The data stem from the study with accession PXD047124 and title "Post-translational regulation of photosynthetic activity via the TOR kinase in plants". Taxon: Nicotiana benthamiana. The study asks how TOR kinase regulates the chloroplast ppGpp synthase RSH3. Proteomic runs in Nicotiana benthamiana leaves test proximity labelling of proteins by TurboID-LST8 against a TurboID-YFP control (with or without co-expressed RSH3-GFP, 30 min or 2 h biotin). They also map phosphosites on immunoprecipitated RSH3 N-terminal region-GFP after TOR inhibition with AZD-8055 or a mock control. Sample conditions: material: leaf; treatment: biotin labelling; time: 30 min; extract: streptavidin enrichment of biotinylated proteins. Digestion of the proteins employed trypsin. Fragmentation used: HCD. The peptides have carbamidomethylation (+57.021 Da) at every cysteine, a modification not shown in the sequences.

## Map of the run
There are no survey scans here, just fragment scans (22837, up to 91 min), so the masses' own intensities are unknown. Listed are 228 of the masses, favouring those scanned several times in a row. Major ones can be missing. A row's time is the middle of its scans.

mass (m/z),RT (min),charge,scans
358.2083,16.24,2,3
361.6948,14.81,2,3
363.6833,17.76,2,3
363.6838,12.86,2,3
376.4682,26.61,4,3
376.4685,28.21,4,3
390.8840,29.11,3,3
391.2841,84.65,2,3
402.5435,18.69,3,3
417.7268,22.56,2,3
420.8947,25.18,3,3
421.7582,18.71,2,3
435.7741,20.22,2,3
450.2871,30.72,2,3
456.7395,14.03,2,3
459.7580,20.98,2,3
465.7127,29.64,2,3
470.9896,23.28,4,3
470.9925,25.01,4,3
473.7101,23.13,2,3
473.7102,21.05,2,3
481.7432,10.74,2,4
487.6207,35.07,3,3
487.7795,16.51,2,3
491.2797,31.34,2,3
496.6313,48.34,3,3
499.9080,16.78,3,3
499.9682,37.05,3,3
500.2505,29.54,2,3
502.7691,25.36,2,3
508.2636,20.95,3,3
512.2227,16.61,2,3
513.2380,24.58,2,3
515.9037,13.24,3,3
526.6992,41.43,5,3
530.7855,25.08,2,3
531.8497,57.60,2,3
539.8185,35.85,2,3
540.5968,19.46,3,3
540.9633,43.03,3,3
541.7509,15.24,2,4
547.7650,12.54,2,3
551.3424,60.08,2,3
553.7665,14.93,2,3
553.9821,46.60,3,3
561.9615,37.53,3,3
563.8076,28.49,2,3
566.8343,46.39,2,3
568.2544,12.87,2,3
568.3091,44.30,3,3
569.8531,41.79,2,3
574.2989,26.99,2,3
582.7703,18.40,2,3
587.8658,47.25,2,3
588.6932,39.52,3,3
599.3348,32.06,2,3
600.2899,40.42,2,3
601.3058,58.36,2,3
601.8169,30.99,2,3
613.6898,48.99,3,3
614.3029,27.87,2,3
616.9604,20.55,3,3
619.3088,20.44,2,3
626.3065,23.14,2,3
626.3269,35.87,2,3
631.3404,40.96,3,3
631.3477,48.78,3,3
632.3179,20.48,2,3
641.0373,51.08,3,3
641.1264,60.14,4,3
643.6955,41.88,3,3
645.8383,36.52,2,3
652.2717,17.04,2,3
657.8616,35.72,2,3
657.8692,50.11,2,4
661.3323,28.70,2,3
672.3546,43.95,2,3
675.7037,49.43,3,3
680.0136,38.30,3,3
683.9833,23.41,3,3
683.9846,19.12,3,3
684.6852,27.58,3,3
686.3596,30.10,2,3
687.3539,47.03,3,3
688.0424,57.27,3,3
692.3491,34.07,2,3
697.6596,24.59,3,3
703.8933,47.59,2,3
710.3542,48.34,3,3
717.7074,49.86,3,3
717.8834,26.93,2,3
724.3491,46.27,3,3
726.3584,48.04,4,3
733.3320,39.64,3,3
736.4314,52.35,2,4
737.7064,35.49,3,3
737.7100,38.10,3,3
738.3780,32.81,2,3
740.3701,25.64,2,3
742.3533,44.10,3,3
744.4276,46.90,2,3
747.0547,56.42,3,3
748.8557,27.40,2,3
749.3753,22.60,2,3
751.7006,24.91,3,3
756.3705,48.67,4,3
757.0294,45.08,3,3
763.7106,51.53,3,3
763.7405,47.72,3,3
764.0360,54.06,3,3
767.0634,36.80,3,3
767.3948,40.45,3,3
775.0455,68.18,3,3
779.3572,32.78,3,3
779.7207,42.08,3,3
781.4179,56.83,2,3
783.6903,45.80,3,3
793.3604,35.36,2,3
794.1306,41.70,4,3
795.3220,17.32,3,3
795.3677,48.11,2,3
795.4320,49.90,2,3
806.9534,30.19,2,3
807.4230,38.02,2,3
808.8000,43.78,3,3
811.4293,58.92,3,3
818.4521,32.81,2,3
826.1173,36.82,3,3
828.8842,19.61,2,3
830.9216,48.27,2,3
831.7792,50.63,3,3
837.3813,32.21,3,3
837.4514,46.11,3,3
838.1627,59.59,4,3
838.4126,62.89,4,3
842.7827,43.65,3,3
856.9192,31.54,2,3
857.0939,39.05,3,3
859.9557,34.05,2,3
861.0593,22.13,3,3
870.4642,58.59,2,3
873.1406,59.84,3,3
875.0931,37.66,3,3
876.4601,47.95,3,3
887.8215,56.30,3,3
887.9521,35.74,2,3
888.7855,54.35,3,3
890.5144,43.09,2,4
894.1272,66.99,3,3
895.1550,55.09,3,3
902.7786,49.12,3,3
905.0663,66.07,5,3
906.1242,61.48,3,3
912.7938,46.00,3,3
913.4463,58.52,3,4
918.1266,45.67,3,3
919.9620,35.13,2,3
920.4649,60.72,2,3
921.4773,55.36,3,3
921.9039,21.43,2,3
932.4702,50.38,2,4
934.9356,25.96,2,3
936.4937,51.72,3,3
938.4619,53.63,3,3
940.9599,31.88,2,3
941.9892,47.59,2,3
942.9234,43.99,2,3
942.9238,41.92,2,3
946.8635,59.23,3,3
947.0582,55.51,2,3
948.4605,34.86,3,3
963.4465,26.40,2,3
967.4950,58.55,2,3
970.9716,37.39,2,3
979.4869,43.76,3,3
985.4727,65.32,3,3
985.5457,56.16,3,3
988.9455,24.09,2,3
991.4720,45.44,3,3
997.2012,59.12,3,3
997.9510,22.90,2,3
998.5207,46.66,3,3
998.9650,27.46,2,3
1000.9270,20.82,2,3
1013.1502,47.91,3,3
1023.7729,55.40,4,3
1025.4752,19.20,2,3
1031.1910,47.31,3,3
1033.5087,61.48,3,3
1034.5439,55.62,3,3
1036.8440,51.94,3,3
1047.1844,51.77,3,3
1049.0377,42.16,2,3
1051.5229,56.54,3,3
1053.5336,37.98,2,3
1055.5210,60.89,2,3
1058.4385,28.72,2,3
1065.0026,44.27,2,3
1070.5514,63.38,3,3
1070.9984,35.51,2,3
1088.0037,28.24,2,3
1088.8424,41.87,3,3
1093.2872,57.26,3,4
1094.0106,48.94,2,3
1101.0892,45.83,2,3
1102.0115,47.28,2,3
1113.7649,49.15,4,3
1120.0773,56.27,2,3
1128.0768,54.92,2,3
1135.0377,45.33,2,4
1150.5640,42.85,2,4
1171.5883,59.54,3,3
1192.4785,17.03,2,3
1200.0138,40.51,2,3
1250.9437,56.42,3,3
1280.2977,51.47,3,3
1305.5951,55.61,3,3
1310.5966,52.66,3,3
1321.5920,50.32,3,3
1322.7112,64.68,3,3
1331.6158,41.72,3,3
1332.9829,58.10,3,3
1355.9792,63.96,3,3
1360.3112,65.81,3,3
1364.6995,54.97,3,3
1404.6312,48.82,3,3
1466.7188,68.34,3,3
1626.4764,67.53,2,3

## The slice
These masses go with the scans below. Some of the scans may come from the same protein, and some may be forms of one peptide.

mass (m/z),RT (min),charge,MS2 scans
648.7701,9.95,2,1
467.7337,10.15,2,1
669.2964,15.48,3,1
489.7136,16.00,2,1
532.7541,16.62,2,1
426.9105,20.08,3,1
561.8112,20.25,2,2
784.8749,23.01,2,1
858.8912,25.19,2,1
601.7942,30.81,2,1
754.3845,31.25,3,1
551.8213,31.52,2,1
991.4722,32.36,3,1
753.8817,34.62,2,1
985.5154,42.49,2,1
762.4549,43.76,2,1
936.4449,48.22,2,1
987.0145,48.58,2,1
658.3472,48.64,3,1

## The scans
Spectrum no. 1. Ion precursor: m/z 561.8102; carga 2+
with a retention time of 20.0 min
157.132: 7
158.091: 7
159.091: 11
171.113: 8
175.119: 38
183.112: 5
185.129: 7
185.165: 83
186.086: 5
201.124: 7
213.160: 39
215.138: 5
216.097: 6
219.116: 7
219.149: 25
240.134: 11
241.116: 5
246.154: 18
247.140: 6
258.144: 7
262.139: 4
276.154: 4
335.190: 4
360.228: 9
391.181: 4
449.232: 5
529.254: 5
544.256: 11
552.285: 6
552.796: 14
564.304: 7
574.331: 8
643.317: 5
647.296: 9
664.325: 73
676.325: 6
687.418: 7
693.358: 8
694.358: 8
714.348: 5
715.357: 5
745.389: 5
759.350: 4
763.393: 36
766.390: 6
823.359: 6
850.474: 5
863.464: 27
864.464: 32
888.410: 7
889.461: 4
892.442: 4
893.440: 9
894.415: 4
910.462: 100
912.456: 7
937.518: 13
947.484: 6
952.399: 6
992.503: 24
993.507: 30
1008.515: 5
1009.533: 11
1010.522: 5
Top candidate: LVFVTNNSTK [0.99]
Annotated peaks: 183.112 -> internal VT-H2O, 185.165 -> a2, 201.124 -> internal VT, 213.160 -> b2, 216.097 -> internal TN, 335.190 -> y3, 360.228 -> b3, 449.232 -> y4, 647.296 -> y6-NH3, 664.325 -> y6, 745.389 -> y7-H2O, 763.393 -> y7, 893.440 -> y8-NH3, 910.462 -> y8, 992.503 -> y9-NH3, 993.507 -> y9-NH3+i, 1009.533 -> y9

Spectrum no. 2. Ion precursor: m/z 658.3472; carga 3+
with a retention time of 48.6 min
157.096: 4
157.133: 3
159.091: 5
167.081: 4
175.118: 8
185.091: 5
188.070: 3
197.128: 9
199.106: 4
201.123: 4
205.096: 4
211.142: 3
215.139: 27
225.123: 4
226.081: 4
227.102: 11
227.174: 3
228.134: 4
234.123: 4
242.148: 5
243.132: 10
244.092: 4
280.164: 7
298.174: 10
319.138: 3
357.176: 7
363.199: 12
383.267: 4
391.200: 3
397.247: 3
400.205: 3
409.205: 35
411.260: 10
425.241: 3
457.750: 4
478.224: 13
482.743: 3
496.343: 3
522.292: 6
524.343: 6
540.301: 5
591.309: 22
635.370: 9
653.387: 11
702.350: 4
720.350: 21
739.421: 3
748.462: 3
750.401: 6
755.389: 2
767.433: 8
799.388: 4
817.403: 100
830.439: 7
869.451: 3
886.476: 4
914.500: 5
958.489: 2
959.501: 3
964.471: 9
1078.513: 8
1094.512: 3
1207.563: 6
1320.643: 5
Top candidate: ELP(+15.99)ALLLENFPELDTSR [0.70]
Annotated peaks: 157.096 -> internal P(+15.99)A-CO, 175.118 -> y1, 185.091 -> internal P(+15.99)A, 199.106 -> internal PE-CO, 215.139 -> a2, 225.123 -> b2-H2O, 226.081 -> internal EN-H2O, 227.102 -> internal PE, 227.174 -> internal LL, 243.132 -> b2, 244.092 -> internal EN, 298.174 -> internal LP(+15.99)A, 357.176 -> internal LEN, 363.199 -> y3, 400.205 -> y7-H2O²⁺, 409.205 -> y7²⁺, 411.260 -> internal LP(+15.99)AL, 478.224 -> y4, 482.743 -> y8²⁺, 522.292 -> b5-H2O, 524.343 -> internal P(+15.99)ALLL, 540.301 -> b5, 591.309 -> y5, 635.370 -> b6-H2O, 653.387 -> b6, 720.350 -> y6, 748.462 -> b7-H2O, 799.388 -> y7-H2O, 817.403 -> y7, 964.471 -> y8, 1078.513 -> y9, 1207.563 -> y10, 1320.643 -> y11

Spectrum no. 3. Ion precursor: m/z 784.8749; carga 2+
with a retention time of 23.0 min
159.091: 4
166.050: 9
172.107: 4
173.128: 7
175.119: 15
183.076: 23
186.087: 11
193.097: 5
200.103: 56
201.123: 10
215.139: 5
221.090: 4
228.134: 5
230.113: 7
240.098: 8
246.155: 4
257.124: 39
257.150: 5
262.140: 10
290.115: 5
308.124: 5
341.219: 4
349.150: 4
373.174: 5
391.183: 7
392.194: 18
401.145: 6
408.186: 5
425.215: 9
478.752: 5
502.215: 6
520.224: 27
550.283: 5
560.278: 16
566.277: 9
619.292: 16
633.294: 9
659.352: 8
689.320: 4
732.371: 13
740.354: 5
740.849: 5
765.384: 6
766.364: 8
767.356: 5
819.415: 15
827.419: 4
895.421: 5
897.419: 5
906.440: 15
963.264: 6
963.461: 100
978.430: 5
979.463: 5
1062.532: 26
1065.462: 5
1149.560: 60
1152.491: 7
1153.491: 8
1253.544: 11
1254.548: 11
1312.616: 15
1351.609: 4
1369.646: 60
Top candidate: AQGYSVGSSLVEEDK [0.99]
Annotated peaks: 172.107 -> a2, 173.128 -> internal SL-CO, 183.076 -> b2-NH3, 186.087 -> internal QG, 193.097 -> internal GY-CO, 200.103 -> b2, 201.123 -> internal SL, 221.090 -> internal GY, 240.098 -> b3-NH3, 257.124 -> b3, 262.140 -> y2, 290.115 -> internal GYS-H2O, 308.124 -> internal GYS, 349.150 -> internal QGY, 373.174 -> y3-H2O, 391.183 -> y3, 502.215 -> y4-H2O, 520.224 -> y4, 566.277 -> y11-H2O²⁺, 619.292 -> y5, 732.371 -> y6, 740.354 -> y14-H2O²⁺, 740.849 -> y14-NH3²⁺, 819.415 -> y7, 906.440 -> y8, 963.461 -> y9, 1062.532 -> y10, 1149.560 -> y11, 1312.616 -> y12, 1369.646 -> y13

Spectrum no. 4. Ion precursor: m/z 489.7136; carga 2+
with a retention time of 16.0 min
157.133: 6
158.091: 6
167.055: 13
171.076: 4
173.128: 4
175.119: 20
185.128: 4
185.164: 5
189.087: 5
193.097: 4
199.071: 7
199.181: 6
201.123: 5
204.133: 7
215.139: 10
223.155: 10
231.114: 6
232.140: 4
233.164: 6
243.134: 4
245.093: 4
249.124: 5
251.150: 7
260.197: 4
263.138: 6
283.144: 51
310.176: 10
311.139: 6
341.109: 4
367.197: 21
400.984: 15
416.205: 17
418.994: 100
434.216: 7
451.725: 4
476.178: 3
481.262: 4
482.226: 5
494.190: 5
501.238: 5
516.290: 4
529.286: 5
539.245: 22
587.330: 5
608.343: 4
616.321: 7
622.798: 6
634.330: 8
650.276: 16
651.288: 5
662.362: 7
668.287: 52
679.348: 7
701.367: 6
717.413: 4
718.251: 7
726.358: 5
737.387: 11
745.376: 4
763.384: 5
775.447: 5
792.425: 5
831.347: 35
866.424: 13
Top candidate: FYEGDGYK [0.99]
Annotated peaks: 283.144 -> a2, 310.176 -> y2, 311.139 -> b2, 367.197 -> y3, 482.226 -> y4, 539.245 -> y5, 650.276 -> y6-H2O, 668.287 -> y6, 831.347 -> y7

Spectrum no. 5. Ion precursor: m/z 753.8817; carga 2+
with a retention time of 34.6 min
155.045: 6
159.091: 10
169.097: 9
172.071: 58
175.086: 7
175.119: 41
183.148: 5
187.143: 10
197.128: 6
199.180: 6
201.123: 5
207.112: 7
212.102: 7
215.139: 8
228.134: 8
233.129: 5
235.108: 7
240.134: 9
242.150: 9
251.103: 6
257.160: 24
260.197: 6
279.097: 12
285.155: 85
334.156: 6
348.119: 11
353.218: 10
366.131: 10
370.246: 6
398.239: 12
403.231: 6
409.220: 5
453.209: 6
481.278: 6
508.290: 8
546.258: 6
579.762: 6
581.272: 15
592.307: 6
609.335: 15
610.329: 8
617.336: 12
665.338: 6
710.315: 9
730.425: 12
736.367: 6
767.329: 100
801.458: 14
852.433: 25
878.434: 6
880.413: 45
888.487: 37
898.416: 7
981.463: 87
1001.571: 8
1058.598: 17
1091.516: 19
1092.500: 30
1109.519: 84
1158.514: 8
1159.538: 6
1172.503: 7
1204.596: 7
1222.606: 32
Top candidate: GNLLQTIGEQYDR [0.99]
Annotated peaks: 155.045 -> b2-NH3, 172.071 -> b2, 175.119 -> y1, 187.143 -> internal TI-CO, 197.128 -> internal TI-H2O, 215.139 -> internal TI, 228.134 -> internal NL, 242.150 -> internal LQ, 251.103 -> internal YD-CO, 257.160 -> a3, 279.097 -> internal YD, 285.155 -> b3, 370.246 -> a4, 398.239 -> b4, 453.209 -> y3, 508.290 -> b5-H2O, 546.258 -> y9-H2O²⁺, 581.272 -> y4, 609.335 -> b6-H2O, 710.315 -> y5, 767.329 -> y6, 880.413 -> y7, 981.463 -> y8, 1091.516 -> y9-H2O, 1092.500 -> y9-NH3, 1109.519 -> y9, 1204.596 -> y10-H2O, 1222.606 -> y10
Likely interfering peptide: VSDFGLSALSQQVR/2 at m/z 753.90, with 617.336 -> y5, 730.425 -> y6, 801.458 -> y7, 888.487 -> y8, 1001.571 -> y9, 1058.598 -> y10

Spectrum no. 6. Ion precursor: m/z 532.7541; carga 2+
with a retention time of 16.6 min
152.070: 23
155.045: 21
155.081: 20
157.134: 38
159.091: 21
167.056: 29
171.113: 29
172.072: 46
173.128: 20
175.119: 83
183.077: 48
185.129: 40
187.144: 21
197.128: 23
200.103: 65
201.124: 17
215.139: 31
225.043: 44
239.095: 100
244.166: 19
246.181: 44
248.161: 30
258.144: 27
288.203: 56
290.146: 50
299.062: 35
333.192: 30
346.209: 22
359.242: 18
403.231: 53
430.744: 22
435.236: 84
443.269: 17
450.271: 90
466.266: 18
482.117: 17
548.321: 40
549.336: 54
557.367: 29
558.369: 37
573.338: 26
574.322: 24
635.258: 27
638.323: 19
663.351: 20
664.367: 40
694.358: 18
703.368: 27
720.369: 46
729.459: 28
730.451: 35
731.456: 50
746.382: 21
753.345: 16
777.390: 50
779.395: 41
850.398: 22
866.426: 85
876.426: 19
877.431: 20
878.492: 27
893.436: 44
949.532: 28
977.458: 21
Top candidate: GNNDDVGFVK [0.95]
Annotated peaks: 155.045 -> b2-NH3, 172.072 -> b2, 246.181 -> y2, 450.271 -> y4, 549.336 -> y5, 664.367 -> y6, 779.395 -> y7, 893.436 -> y8

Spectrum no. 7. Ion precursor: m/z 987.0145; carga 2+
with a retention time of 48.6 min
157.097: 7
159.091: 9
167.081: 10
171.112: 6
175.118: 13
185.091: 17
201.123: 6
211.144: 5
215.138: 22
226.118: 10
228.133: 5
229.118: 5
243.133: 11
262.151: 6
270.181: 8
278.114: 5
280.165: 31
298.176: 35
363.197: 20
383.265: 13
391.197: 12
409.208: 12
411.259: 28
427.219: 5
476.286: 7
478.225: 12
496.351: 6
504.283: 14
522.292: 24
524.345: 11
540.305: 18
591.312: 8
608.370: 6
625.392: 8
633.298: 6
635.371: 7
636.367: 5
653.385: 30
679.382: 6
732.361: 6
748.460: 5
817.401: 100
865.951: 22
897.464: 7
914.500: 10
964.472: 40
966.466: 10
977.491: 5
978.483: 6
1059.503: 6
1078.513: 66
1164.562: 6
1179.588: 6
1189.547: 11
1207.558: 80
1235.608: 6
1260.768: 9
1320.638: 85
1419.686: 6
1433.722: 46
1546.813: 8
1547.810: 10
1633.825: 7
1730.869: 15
Top candidate: ELP(+15.99)ALLLENFPELDTSR [0.70]
Annotated peaks: 157.097 -> internal P(+15.99)A-CO, 175.118 -> y1, 185.091 -> internal P(+15.99)A, 201.123 -> internal LD-CO, 215.138 -> a2, 229.118 -> internal LD, 243.133 -> b2, 262.151 -> y2, 298.176 -> internal LP(+15.99)A, 363.197 -> y3, 409.208 -> b4-H2O, 411.259 -> internal LP(+15.99)AL, 427.219 -> b4, 478.225 -> y4, 522.292 -> b5-H2O, 524.345 -> internal P(+15.99)ALLL, 540.305 -> b5, 591.312 -> y5, 625.392 -> a6, 635.371 -> b6-H2O, 653.385 -> b6, 748.460 -> b7-H2O, 817.401 -> y7, 865.951 -> y15²⁺, 964.472 -> y8, 1078.513 -> y9, 1189.547 -> y10-H2O, 1207.558 -> y10, 1320.638 -> y11, 1433.722 -> y12, 1546.813 -> y13, 1547.810 -> y13+i

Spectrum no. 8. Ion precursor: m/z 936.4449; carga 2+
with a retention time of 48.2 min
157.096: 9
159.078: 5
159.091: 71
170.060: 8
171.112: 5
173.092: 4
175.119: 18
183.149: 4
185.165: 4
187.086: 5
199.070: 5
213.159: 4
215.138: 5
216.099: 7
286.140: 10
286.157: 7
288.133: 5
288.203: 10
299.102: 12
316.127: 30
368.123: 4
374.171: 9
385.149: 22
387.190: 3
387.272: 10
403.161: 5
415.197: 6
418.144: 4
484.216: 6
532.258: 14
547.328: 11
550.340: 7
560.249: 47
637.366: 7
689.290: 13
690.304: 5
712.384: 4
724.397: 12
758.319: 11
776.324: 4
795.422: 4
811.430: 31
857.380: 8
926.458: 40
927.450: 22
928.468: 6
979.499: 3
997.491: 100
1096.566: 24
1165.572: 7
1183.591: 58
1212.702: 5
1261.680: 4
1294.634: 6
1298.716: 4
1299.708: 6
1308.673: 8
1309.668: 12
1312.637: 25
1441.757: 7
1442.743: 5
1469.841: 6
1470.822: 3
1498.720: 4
Top candidate: (-17.03)-QYVWESVADSSSYVIR [0.99]
Annotated peaks: 159.091 -> W immonium, 171.112 -> internal VA, 175.119 -> y1, 185.165 -> internal VI-CO, 213.159 -> internal VI, 286.140 -> internal VAD, 286.157 -> internal VW, 288.133 -> internal WE-CO, 288.203 -> y2, 316.127 -> internal WE, 374.171 -> b3, 385.149 -> internal WES-H2O, 387.190 -> internal ESVA, 387.272 -> y3, 403.161 -> internal WES, 415.197 -> internal VWE, 532.258 -> a4, 550.340 -> y4, 560.249 -> b4, 637.366 -> y5, 689.290 -> b5, 724.397 -> y6, 758.319 -> b6-H2O, 776.324 -> b6, 811.430 -> y7, 857.380 -> b7-H2O, 926.458 -> y8, 997.491 -> y9, 1096.566 -> y10, 1165.572 -> y11-H2O, 1183.591 -> y11, 1294.634 -> y12-H2O, 1312.637 -> y12, 1498.720 -> y13

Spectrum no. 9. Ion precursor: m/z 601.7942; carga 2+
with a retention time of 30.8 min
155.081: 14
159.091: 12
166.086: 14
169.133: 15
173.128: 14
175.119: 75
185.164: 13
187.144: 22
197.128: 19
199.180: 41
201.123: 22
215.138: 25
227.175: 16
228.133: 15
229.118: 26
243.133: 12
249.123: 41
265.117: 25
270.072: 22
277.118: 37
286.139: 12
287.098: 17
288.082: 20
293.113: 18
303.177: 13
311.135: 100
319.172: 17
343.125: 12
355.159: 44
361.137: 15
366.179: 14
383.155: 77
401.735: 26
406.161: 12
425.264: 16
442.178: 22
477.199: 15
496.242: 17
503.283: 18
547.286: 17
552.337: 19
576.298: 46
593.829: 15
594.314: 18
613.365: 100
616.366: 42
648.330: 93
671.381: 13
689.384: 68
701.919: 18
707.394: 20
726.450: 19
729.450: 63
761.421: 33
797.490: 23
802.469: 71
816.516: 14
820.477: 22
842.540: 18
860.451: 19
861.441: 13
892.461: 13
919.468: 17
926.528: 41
Top candidate: (-17.03)-QAQMITEVSGR [0.99]
Annotated peaks: 155.081 -> a2, 175.119 -> y1, 311.135 -> b3, 319.172 -> y3, 442.178 -> b4, 547.286 -> y5, 648.330 -> y6, 761.421 -> y7, 892.461 -> y8
Likely interfering peptide: GSDTLLLENLK/2 at m/z 601.83, with 361.137 -> b4, 503.283 -> y4, 616.366 -> y5, 729.450 -> y6, 842.540 -> y7

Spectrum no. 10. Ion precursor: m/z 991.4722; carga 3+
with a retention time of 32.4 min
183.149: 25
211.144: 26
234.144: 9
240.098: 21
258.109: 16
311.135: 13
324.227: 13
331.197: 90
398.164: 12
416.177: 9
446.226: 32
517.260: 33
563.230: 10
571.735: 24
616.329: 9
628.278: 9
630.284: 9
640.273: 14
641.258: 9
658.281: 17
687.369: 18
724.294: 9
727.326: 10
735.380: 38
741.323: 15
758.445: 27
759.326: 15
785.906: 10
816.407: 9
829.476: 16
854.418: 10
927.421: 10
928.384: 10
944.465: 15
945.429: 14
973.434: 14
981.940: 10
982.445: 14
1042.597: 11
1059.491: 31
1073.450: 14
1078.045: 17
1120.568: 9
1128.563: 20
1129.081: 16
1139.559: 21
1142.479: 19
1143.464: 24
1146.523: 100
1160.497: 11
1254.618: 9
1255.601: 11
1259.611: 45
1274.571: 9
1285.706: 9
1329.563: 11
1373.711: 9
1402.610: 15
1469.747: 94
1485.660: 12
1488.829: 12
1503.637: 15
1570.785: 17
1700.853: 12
Top candidate: EQASNQTGEQSLETPLLSDQEAVADPSK [0.99]
Annotated peaks: 183.149 -> internal PL-CO, 211.144 -> internal PL, 234.144 -> y2, 240.098 -> b2-H2O, 258.109 -> b2, 311.135 -> b3-H2O, 324.227 -> internal PLL, 331.197 -> y3, 398.164 -> b4-H2O, 416.177 -> b4, 446.226 -> y4, 517.260 -> y5, 616.329 -> y6, 630.284 -> a6, 640.273 -> b6-H2O, 641.258 -> b6-NH3, 658.281 -> b6, 687.369 -> y7, 735.380 -> y14²⁺, 741.323 -> b7-H2O, 759.326 -> b7, 785.906 -> y15²⁺, 816.407 -> y8, 944.465 -> y9, 1059.491 -> y10, 1073.450 -> b10, 1142.479 -> b11-H2O, 1143.464 -> b11-NH3, 1146.523 -> y11, 1160.497 -> b11, 1259.611 -> y12, 1402.610 -> b13, 1469.747 -> y14, 1485.660 -> b14-H2O, 1503.637 -> b14, 1570.785 -> y15

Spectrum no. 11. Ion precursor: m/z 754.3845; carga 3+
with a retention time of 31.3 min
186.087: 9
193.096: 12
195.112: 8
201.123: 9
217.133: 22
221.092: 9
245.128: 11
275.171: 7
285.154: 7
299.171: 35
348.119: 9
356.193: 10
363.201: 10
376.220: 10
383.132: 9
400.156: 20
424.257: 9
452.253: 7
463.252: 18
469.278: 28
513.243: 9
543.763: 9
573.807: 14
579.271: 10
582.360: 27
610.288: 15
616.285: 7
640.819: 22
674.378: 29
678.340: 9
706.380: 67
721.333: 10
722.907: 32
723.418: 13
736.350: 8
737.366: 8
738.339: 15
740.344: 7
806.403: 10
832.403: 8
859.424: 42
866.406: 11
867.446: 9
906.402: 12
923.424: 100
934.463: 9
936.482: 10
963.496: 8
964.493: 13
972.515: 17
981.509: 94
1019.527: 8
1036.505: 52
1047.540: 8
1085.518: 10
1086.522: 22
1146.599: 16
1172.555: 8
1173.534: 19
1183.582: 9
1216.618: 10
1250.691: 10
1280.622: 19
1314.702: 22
Top candidate: IGQVAIGGGGGNPFLGQQM(+15.99)STQK [0.99]
Annotated peaks: 186.087 -> internal GQ, 217.133 -> internal PF-CO, 245.128 -> internal PF, 275.171 -> y2, 285.154 -> internal GQV, 299.171 -> b3, 356.193 -> internal GQVA, 376.220 -> y3, 452.253 -> b5-NH3, 463.252 -> y4, 469.278 -> b5, 582.360 -> b6, 610.288 -> y5, 640.819 -> y11²⁺, 721.333 -> y6-NH3, 738.339 -> y6, 859.424 -> y8-CH4SO, 866.406 -> y7, 906.402 -> y8-NH3, 923.424 -> y8, 963.496 -> b12-H2O, 964.493 -> b12-NH3, 972.515 -> y9-CH4SO, 981.509 -> b12, 1036.505 -> y9, 1183.582 -> y10, 1280.622 -> y11

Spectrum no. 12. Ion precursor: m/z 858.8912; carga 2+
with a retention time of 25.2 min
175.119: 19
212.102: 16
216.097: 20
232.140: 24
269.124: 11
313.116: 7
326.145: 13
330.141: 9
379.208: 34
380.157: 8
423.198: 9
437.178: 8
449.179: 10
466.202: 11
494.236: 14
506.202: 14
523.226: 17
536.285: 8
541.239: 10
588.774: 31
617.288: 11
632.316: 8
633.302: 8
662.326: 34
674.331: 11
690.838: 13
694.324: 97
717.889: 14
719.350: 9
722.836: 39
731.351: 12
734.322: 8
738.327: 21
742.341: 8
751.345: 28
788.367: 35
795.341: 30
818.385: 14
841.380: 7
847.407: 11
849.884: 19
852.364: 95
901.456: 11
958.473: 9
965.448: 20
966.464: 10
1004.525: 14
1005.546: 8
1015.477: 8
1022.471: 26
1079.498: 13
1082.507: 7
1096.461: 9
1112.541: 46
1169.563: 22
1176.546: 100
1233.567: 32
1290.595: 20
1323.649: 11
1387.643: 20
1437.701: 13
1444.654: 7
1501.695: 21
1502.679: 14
Top candidate: SQGGPGGPGGLGGPM(+15.99)DFGR [0.99]
Annotated peaks: 175.119 -> y1, 212.102 -> internal GGP, 216.097 -> b2, 232.140 -> y2, 269.124 -> internal GGPG, 313.116 -> b4-NH3, 330.141 -> b4, 379.208 -> y3, 423.198 -> internal PGGPGG, 466.202 -> b6-H2O, 494.236 -> y4, 523.226 -> b7-H2O, 541.239 -> b7, 588.774 -> y12²⁺, 617.288 -> y13²⁺, 662.326 -> y15-CH4SO²⁺, 690.838 -> y16-CH4SO²⁺, 694.324 -> y15²⁺, 719.350 -> y17-CH4SO²⁺, 722.836 -> y16²⁺, 731.351 -> y7-CH4SO, 734.322 -> b10-H2O, 738.327 -> y6, 742.341 -> y17-H2O²⁺, 751.345 -> y17²⁺, 788.367 -> y8-CH4SO, 795.341 -> y7, 847.407 -> b11-H2O, 849.884 -> parent-H2O²⁺, 852.364 -> y8, 901.456 -> y9-CH4SO, 958.473 -> y10-CH4SO, 965.448 -> y9, 1022.471 -> y10, 1079.498 -> y11, 1112.541 -> y12-CH4SO, 1169.563 -> y13-CH4SO, 1176.546 -> y12, 1233.567 -> y13, 1290.595 -> y14, 1323.649 -> y15-CH4SO, 1387.643 -> y15, 1444.654 -> y16, 1501.695 -> y17

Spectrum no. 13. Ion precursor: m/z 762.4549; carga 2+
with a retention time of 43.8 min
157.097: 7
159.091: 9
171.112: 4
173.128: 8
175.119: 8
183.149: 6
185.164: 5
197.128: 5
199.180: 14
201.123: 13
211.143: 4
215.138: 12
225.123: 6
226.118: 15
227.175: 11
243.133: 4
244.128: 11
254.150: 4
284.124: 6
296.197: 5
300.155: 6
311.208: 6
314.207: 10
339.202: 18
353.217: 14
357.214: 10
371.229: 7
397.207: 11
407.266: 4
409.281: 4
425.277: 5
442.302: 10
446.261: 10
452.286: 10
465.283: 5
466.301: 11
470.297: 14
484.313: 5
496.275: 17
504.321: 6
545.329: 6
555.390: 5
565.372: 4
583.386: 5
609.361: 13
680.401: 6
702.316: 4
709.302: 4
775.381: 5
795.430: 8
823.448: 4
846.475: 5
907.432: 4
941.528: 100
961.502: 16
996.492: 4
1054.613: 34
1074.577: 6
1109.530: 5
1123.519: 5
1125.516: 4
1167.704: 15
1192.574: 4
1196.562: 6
Top candidate: none found

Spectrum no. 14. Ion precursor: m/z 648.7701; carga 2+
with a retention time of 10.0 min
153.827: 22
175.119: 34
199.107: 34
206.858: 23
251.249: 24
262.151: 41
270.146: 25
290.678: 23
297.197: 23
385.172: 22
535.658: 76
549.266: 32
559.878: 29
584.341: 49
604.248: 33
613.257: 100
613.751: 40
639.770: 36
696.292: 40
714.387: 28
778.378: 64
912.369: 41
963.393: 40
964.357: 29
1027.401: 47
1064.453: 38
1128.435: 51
Top candidate: APTDTDM(+15.99)SAESR [0.99]
Annotated peaks: 175.119 -> y1, 199.107 -> internal PT, 262.151 -> y2, 270.146 -> b3, 385.172 -> b4, 549.266 -> y5, 604.248 -> y11-H2O²⁺, 613.257 -> y11²⁺, 639.770 -> parent-H2O²⁺, 696.292 -> y6, 912.369 -> y8, 1027.401 -> y9, 1064.453 -> y10-CH4SO, 1128.435 -> y10

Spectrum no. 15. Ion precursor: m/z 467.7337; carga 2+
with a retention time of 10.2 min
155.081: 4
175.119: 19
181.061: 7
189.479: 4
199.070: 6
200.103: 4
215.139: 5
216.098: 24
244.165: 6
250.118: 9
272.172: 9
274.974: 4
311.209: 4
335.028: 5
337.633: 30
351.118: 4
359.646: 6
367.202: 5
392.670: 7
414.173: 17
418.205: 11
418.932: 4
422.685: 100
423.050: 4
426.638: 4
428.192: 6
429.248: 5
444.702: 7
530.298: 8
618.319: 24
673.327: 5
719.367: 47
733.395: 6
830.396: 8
Top candidate: SQTSIQDR [0.95]
Annotated peaks: 175.119 -> y1, 199.070 -> b2-NH3, 216.098 -> b2, 418.205 -> y3, 618.319 -> y5, 719.367 -> y6, 830.396 -> y7-NH3

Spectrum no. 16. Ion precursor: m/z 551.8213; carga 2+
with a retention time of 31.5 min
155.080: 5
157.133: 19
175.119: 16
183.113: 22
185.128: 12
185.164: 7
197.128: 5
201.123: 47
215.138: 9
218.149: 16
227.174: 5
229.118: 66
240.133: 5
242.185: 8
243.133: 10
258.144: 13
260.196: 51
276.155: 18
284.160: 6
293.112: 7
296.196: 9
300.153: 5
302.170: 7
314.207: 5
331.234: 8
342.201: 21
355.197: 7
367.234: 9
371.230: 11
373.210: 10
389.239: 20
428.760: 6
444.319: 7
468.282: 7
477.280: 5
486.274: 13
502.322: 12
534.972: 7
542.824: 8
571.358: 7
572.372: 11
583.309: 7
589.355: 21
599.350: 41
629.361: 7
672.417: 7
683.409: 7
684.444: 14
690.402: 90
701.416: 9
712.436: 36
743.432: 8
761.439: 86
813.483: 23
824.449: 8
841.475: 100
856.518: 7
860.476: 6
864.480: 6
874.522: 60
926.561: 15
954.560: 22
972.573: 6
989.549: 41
Top candidate: LDLATSLIEK [0.99]
Annotated peaks: 157.133 -> internal LA-CO, 185.128 -> internal LA, 201.123 -> a2, 215.138 -> internal IE-CO, 227.174 -> internal LI, 229.118 -> b2, 243.133 -> internal IE, 258.144 -> y2-H2O, 276.155 -> y2, 284.160 -> internal TSL-H2O, 300.153 -> internal DLA, 302.170 -> internal TSL, 314.207 -> a3, 342.201 -> b3, 371.230 -> y3-H2O, 373.210 -> internal LATS, 389.239 -> y3, 428.760 -> y8-H2O²⁺, 486.274 -> y9-H2O²⁺, 502.322 -> y4, 583.309 -> b6-H2O, 589.355 -> y5, 690.402 -> y6, 743.432 -> y7-H2O, 761.439 -> y7, 856.518 -> y8-H2O, 874.522 -> y8, 989.549 -> y9

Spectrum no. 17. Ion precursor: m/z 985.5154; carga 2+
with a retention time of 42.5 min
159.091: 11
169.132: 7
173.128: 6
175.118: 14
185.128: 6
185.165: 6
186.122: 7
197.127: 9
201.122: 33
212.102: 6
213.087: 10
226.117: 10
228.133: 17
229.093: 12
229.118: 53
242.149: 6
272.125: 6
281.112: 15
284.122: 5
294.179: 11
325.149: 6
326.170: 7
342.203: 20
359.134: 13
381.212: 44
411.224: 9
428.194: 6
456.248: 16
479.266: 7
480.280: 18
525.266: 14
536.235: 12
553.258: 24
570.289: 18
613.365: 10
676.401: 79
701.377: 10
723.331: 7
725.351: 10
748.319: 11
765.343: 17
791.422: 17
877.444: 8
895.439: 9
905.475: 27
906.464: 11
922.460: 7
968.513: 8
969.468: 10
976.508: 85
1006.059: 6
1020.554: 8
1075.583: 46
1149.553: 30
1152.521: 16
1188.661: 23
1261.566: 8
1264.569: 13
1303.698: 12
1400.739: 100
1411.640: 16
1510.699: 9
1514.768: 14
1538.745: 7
Top candidate: DLLNNPDLVANDPVVSFK [0.99]
Annotated peaks: 169.132 -> internal PV-CO, 197.127 -> internal PV, 201.122 -> a2, 212.102 -> internal NP, 213.087 -> internal PD, 228.133 -> internal LN, 229.093 -> internal NN, 229.118 -> b2, 294.179 -> y2, 326.170 -> internal PDL, 342.203 -> b3, 381.212 -> y3, 411.224 -> internal DPVV, 456.248 -> b4, 480.280 -> y4, 553.258 -> b5-NH3, 570.289 -> b5, 676.401 -> y6, 765.343 -> b7-NH3, 791.422 -> y7, 877.444 -> b8-H2O, 895.439 -> b8, 905.475 -> y8, 976.508 -> y9, 1075.583 -> y10, 1188.661 -> y11, 1303.698 -> y12, 1400.739 -> y13, 1514.768 -> y14

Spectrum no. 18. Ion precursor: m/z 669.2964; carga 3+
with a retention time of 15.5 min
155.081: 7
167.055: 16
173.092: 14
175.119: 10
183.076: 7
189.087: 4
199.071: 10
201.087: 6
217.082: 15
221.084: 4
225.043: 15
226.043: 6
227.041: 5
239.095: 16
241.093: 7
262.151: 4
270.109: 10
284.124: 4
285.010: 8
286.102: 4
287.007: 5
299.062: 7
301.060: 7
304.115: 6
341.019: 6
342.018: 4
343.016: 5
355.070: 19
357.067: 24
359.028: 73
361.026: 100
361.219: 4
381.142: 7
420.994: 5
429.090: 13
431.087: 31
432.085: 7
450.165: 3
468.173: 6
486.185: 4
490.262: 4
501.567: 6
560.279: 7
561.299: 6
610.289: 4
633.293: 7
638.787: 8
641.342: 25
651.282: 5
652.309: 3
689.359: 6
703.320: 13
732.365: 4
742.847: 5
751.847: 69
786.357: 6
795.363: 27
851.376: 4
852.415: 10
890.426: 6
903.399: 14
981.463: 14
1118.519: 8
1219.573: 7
Top candidate: EASESPGETHEYQAEVSR [0.99]
Annotated peaks: 173.092 -> a2, 175.119 -> y1, 183.076 -> b2-H2O, 201.087 -> b2, 262.151 -> y2, 270.109 -> b3-H2O, 284.124 -> internal PGE, 286.102 -> internal SES-H2O, 304.115 -> internal SES, 361.219 -> y3, 486.185 -> b5-H2O, 490.262 -> y4, 561.299 -> y5, 610.289 -> y10²⁺, 689.359 -> y6, 703.320 -> y12²⁺, 742.847 -> y13-H2O²⁺, 751.847 -> y13²⁺, 786.357 -> y14-H2O²⁺, 795.363 -> y14²⁺, 851.376 -> y15-NH3²⁺, 852.415 -> y7, 903.399 -> y16²⁺, 981.463 -> y8, 1118.519 -> y9, 1219.573 -> y10

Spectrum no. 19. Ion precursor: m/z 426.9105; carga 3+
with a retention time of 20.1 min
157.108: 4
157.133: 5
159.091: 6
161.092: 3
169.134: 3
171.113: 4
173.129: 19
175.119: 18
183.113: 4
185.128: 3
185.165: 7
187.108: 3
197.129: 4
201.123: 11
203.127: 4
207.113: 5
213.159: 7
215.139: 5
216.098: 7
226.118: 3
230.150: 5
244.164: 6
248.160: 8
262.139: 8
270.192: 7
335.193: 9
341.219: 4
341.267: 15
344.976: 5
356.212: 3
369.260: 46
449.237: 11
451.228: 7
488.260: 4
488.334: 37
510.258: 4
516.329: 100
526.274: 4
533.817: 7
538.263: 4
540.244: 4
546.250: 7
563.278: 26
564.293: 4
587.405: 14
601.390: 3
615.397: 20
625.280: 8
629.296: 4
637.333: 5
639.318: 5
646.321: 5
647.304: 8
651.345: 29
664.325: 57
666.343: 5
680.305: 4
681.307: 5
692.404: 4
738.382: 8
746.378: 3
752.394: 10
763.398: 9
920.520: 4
Compared with scan 1, the neutral mass is about 156.10 Da heavier. The peaks in common include scan 1's y3, y4, y6 and y7. Moved by the same mass: that scan's b2 to 369.260 (b3 here), b3 to 516.329 (b4 here).
Top candidate: RLVFVTNNSTK [0.99]
Annotated peaks: 173.129 -> internal VT-CO, 183.113 -> internal VT-H2O, 185.165 -> internal LV-CO, 201.123 -> internal VT, 213.159 -> internal LV, 216.098 -> internal TN, 230.150 -> y2-H2O, 248.160 -> y2, 270.192 -> b2, 335.193 -> y3, 341.267 -> a3, 369.260 -> b3, 449.237 -> y4, 488.334 -> a4, 516.329 -> b4, 546.250 -> y5-NH3, 563.278 -> y5, 587.405 -> a5, 615.397 -> b5, 646.321 -> y6-H2O, 647.304 -> y6-NH3, 664.325 -> y6, 763.398 -> y7

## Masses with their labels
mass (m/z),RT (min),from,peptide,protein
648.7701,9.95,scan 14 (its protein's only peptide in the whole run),APTDTDM(+15.99)SAESR,Lipoxygenase (A0A1U7W2Y4) (rests on one peptide)
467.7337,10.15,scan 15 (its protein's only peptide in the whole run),SQTSIQDR,ABC transporter G family member 7 isoform X1 (A0A1U7WL11) (rests on one peptide)
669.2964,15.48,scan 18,EASESPGETHEYQAEVSR,Heat shock protein 81-1-like (A0A1U7VZ16)
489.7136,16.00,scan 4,FYEGDGYK,V-type proton ATPase subunit a (A0A1S4AP74)
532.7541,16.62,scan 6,GNNDDVGFVK,Protein DETOXIFICATION 33-like (A0A1S3YJC4)
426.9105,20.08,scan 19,RLVFVTNNSTK,"Phosphoglycolate phosphatase 1A, chloroplastic (A0AC58SHY4)"
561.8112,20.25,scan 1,LVFVTNNSTK,"Phosphoglycolate phosphatase 1A, chloroplastic (A0AC58SHY4)"
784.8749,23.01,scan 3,AQGYSVGSSLVEEDK,Phosphoglycerate kinase (A0A1U7WUE6)
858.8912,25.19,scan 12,SQGGPGGPGGLGGPM(+15.99)DFGR,FTSH
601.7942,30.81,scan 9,(-17.03)-QAQMITEVSGR,V-type proton ATPase subunit a (A0A1S4AP74)
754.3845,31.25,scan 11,IGQVAIGGGGGNPFLGQQM(+15.99)STQK,FTSH
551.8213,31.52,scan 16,LDLATSLIEK,Phosphoglycerate kinase (A0A1U7WUE6)
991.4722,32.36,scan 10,EQASNQTGEQSLETPLLSDQEAVADPSK,a variant or close relative of V-type proton ATPase subunit a (A0A1S4AP74)
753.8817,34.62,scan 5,GNLLQTIGEQYDR,a variant or close relative of V-type proton ATPase subunit a (A0A1S4AP74)
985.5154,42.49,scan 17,DLLNNPDLVANDPVVSFK,Chn134
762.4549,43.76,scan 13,unlabelled,-
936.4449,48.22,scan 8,(-17.03)-QYVWESVADSSSYVIR,Heat shock protein 81-1-like (A0A1U7VZ16)
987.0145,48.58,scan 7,ELP(+15.99)ALLLENFPELDTSR (uncertain),"S-formylglutathione hydrolase (A0A1U7VVK9), if the peptide is right"
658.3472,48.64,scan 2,ELP(+15.99)ALLLENFPELDTSR (uncertain),"S-formylglutathione hydrolase (A0A1U7VVK9), if the peptide is right"

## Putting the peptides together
- Scans 1 and 19: 2 peptides of Phosphoglycolate phosphatase 1A, chloroplastic (LOC107759700, A0AC58SHY4, Nicotiana tabacum). These scans cover residues 113-123 of its 362 residues.
- Scans 3 and 16: 2 peptides of Phosphoglycerate kinase (LOC104227335, A0A1U7WUE6, Nicotiana sylvestris). These scans cover residues 233-257 of its 401 residues.
- Scans 4, 5, 9 and 10: 4 peptides of V-type proton ATPase subunit a (LOC107799704, A0A1S4AP74, Nicotiana tabacum) or of its close relatives.
- Scans 8 and 18: 2 peptides of Heat shock protein 81-1-like (LOC104218452, A0A1U7VZ16, Nicotiana sylvestris). These scans cover residues 79-96 and 232-247 of its 798 residues.
- Scans 11 and 12: 2 peptides of ATP-dependent zinc metalloprotease FTSH, chloroplastic (FTSH, O82150, Nicotiana tabacum). These scans cover residues 219-237 and 617-639 of its 714 residues.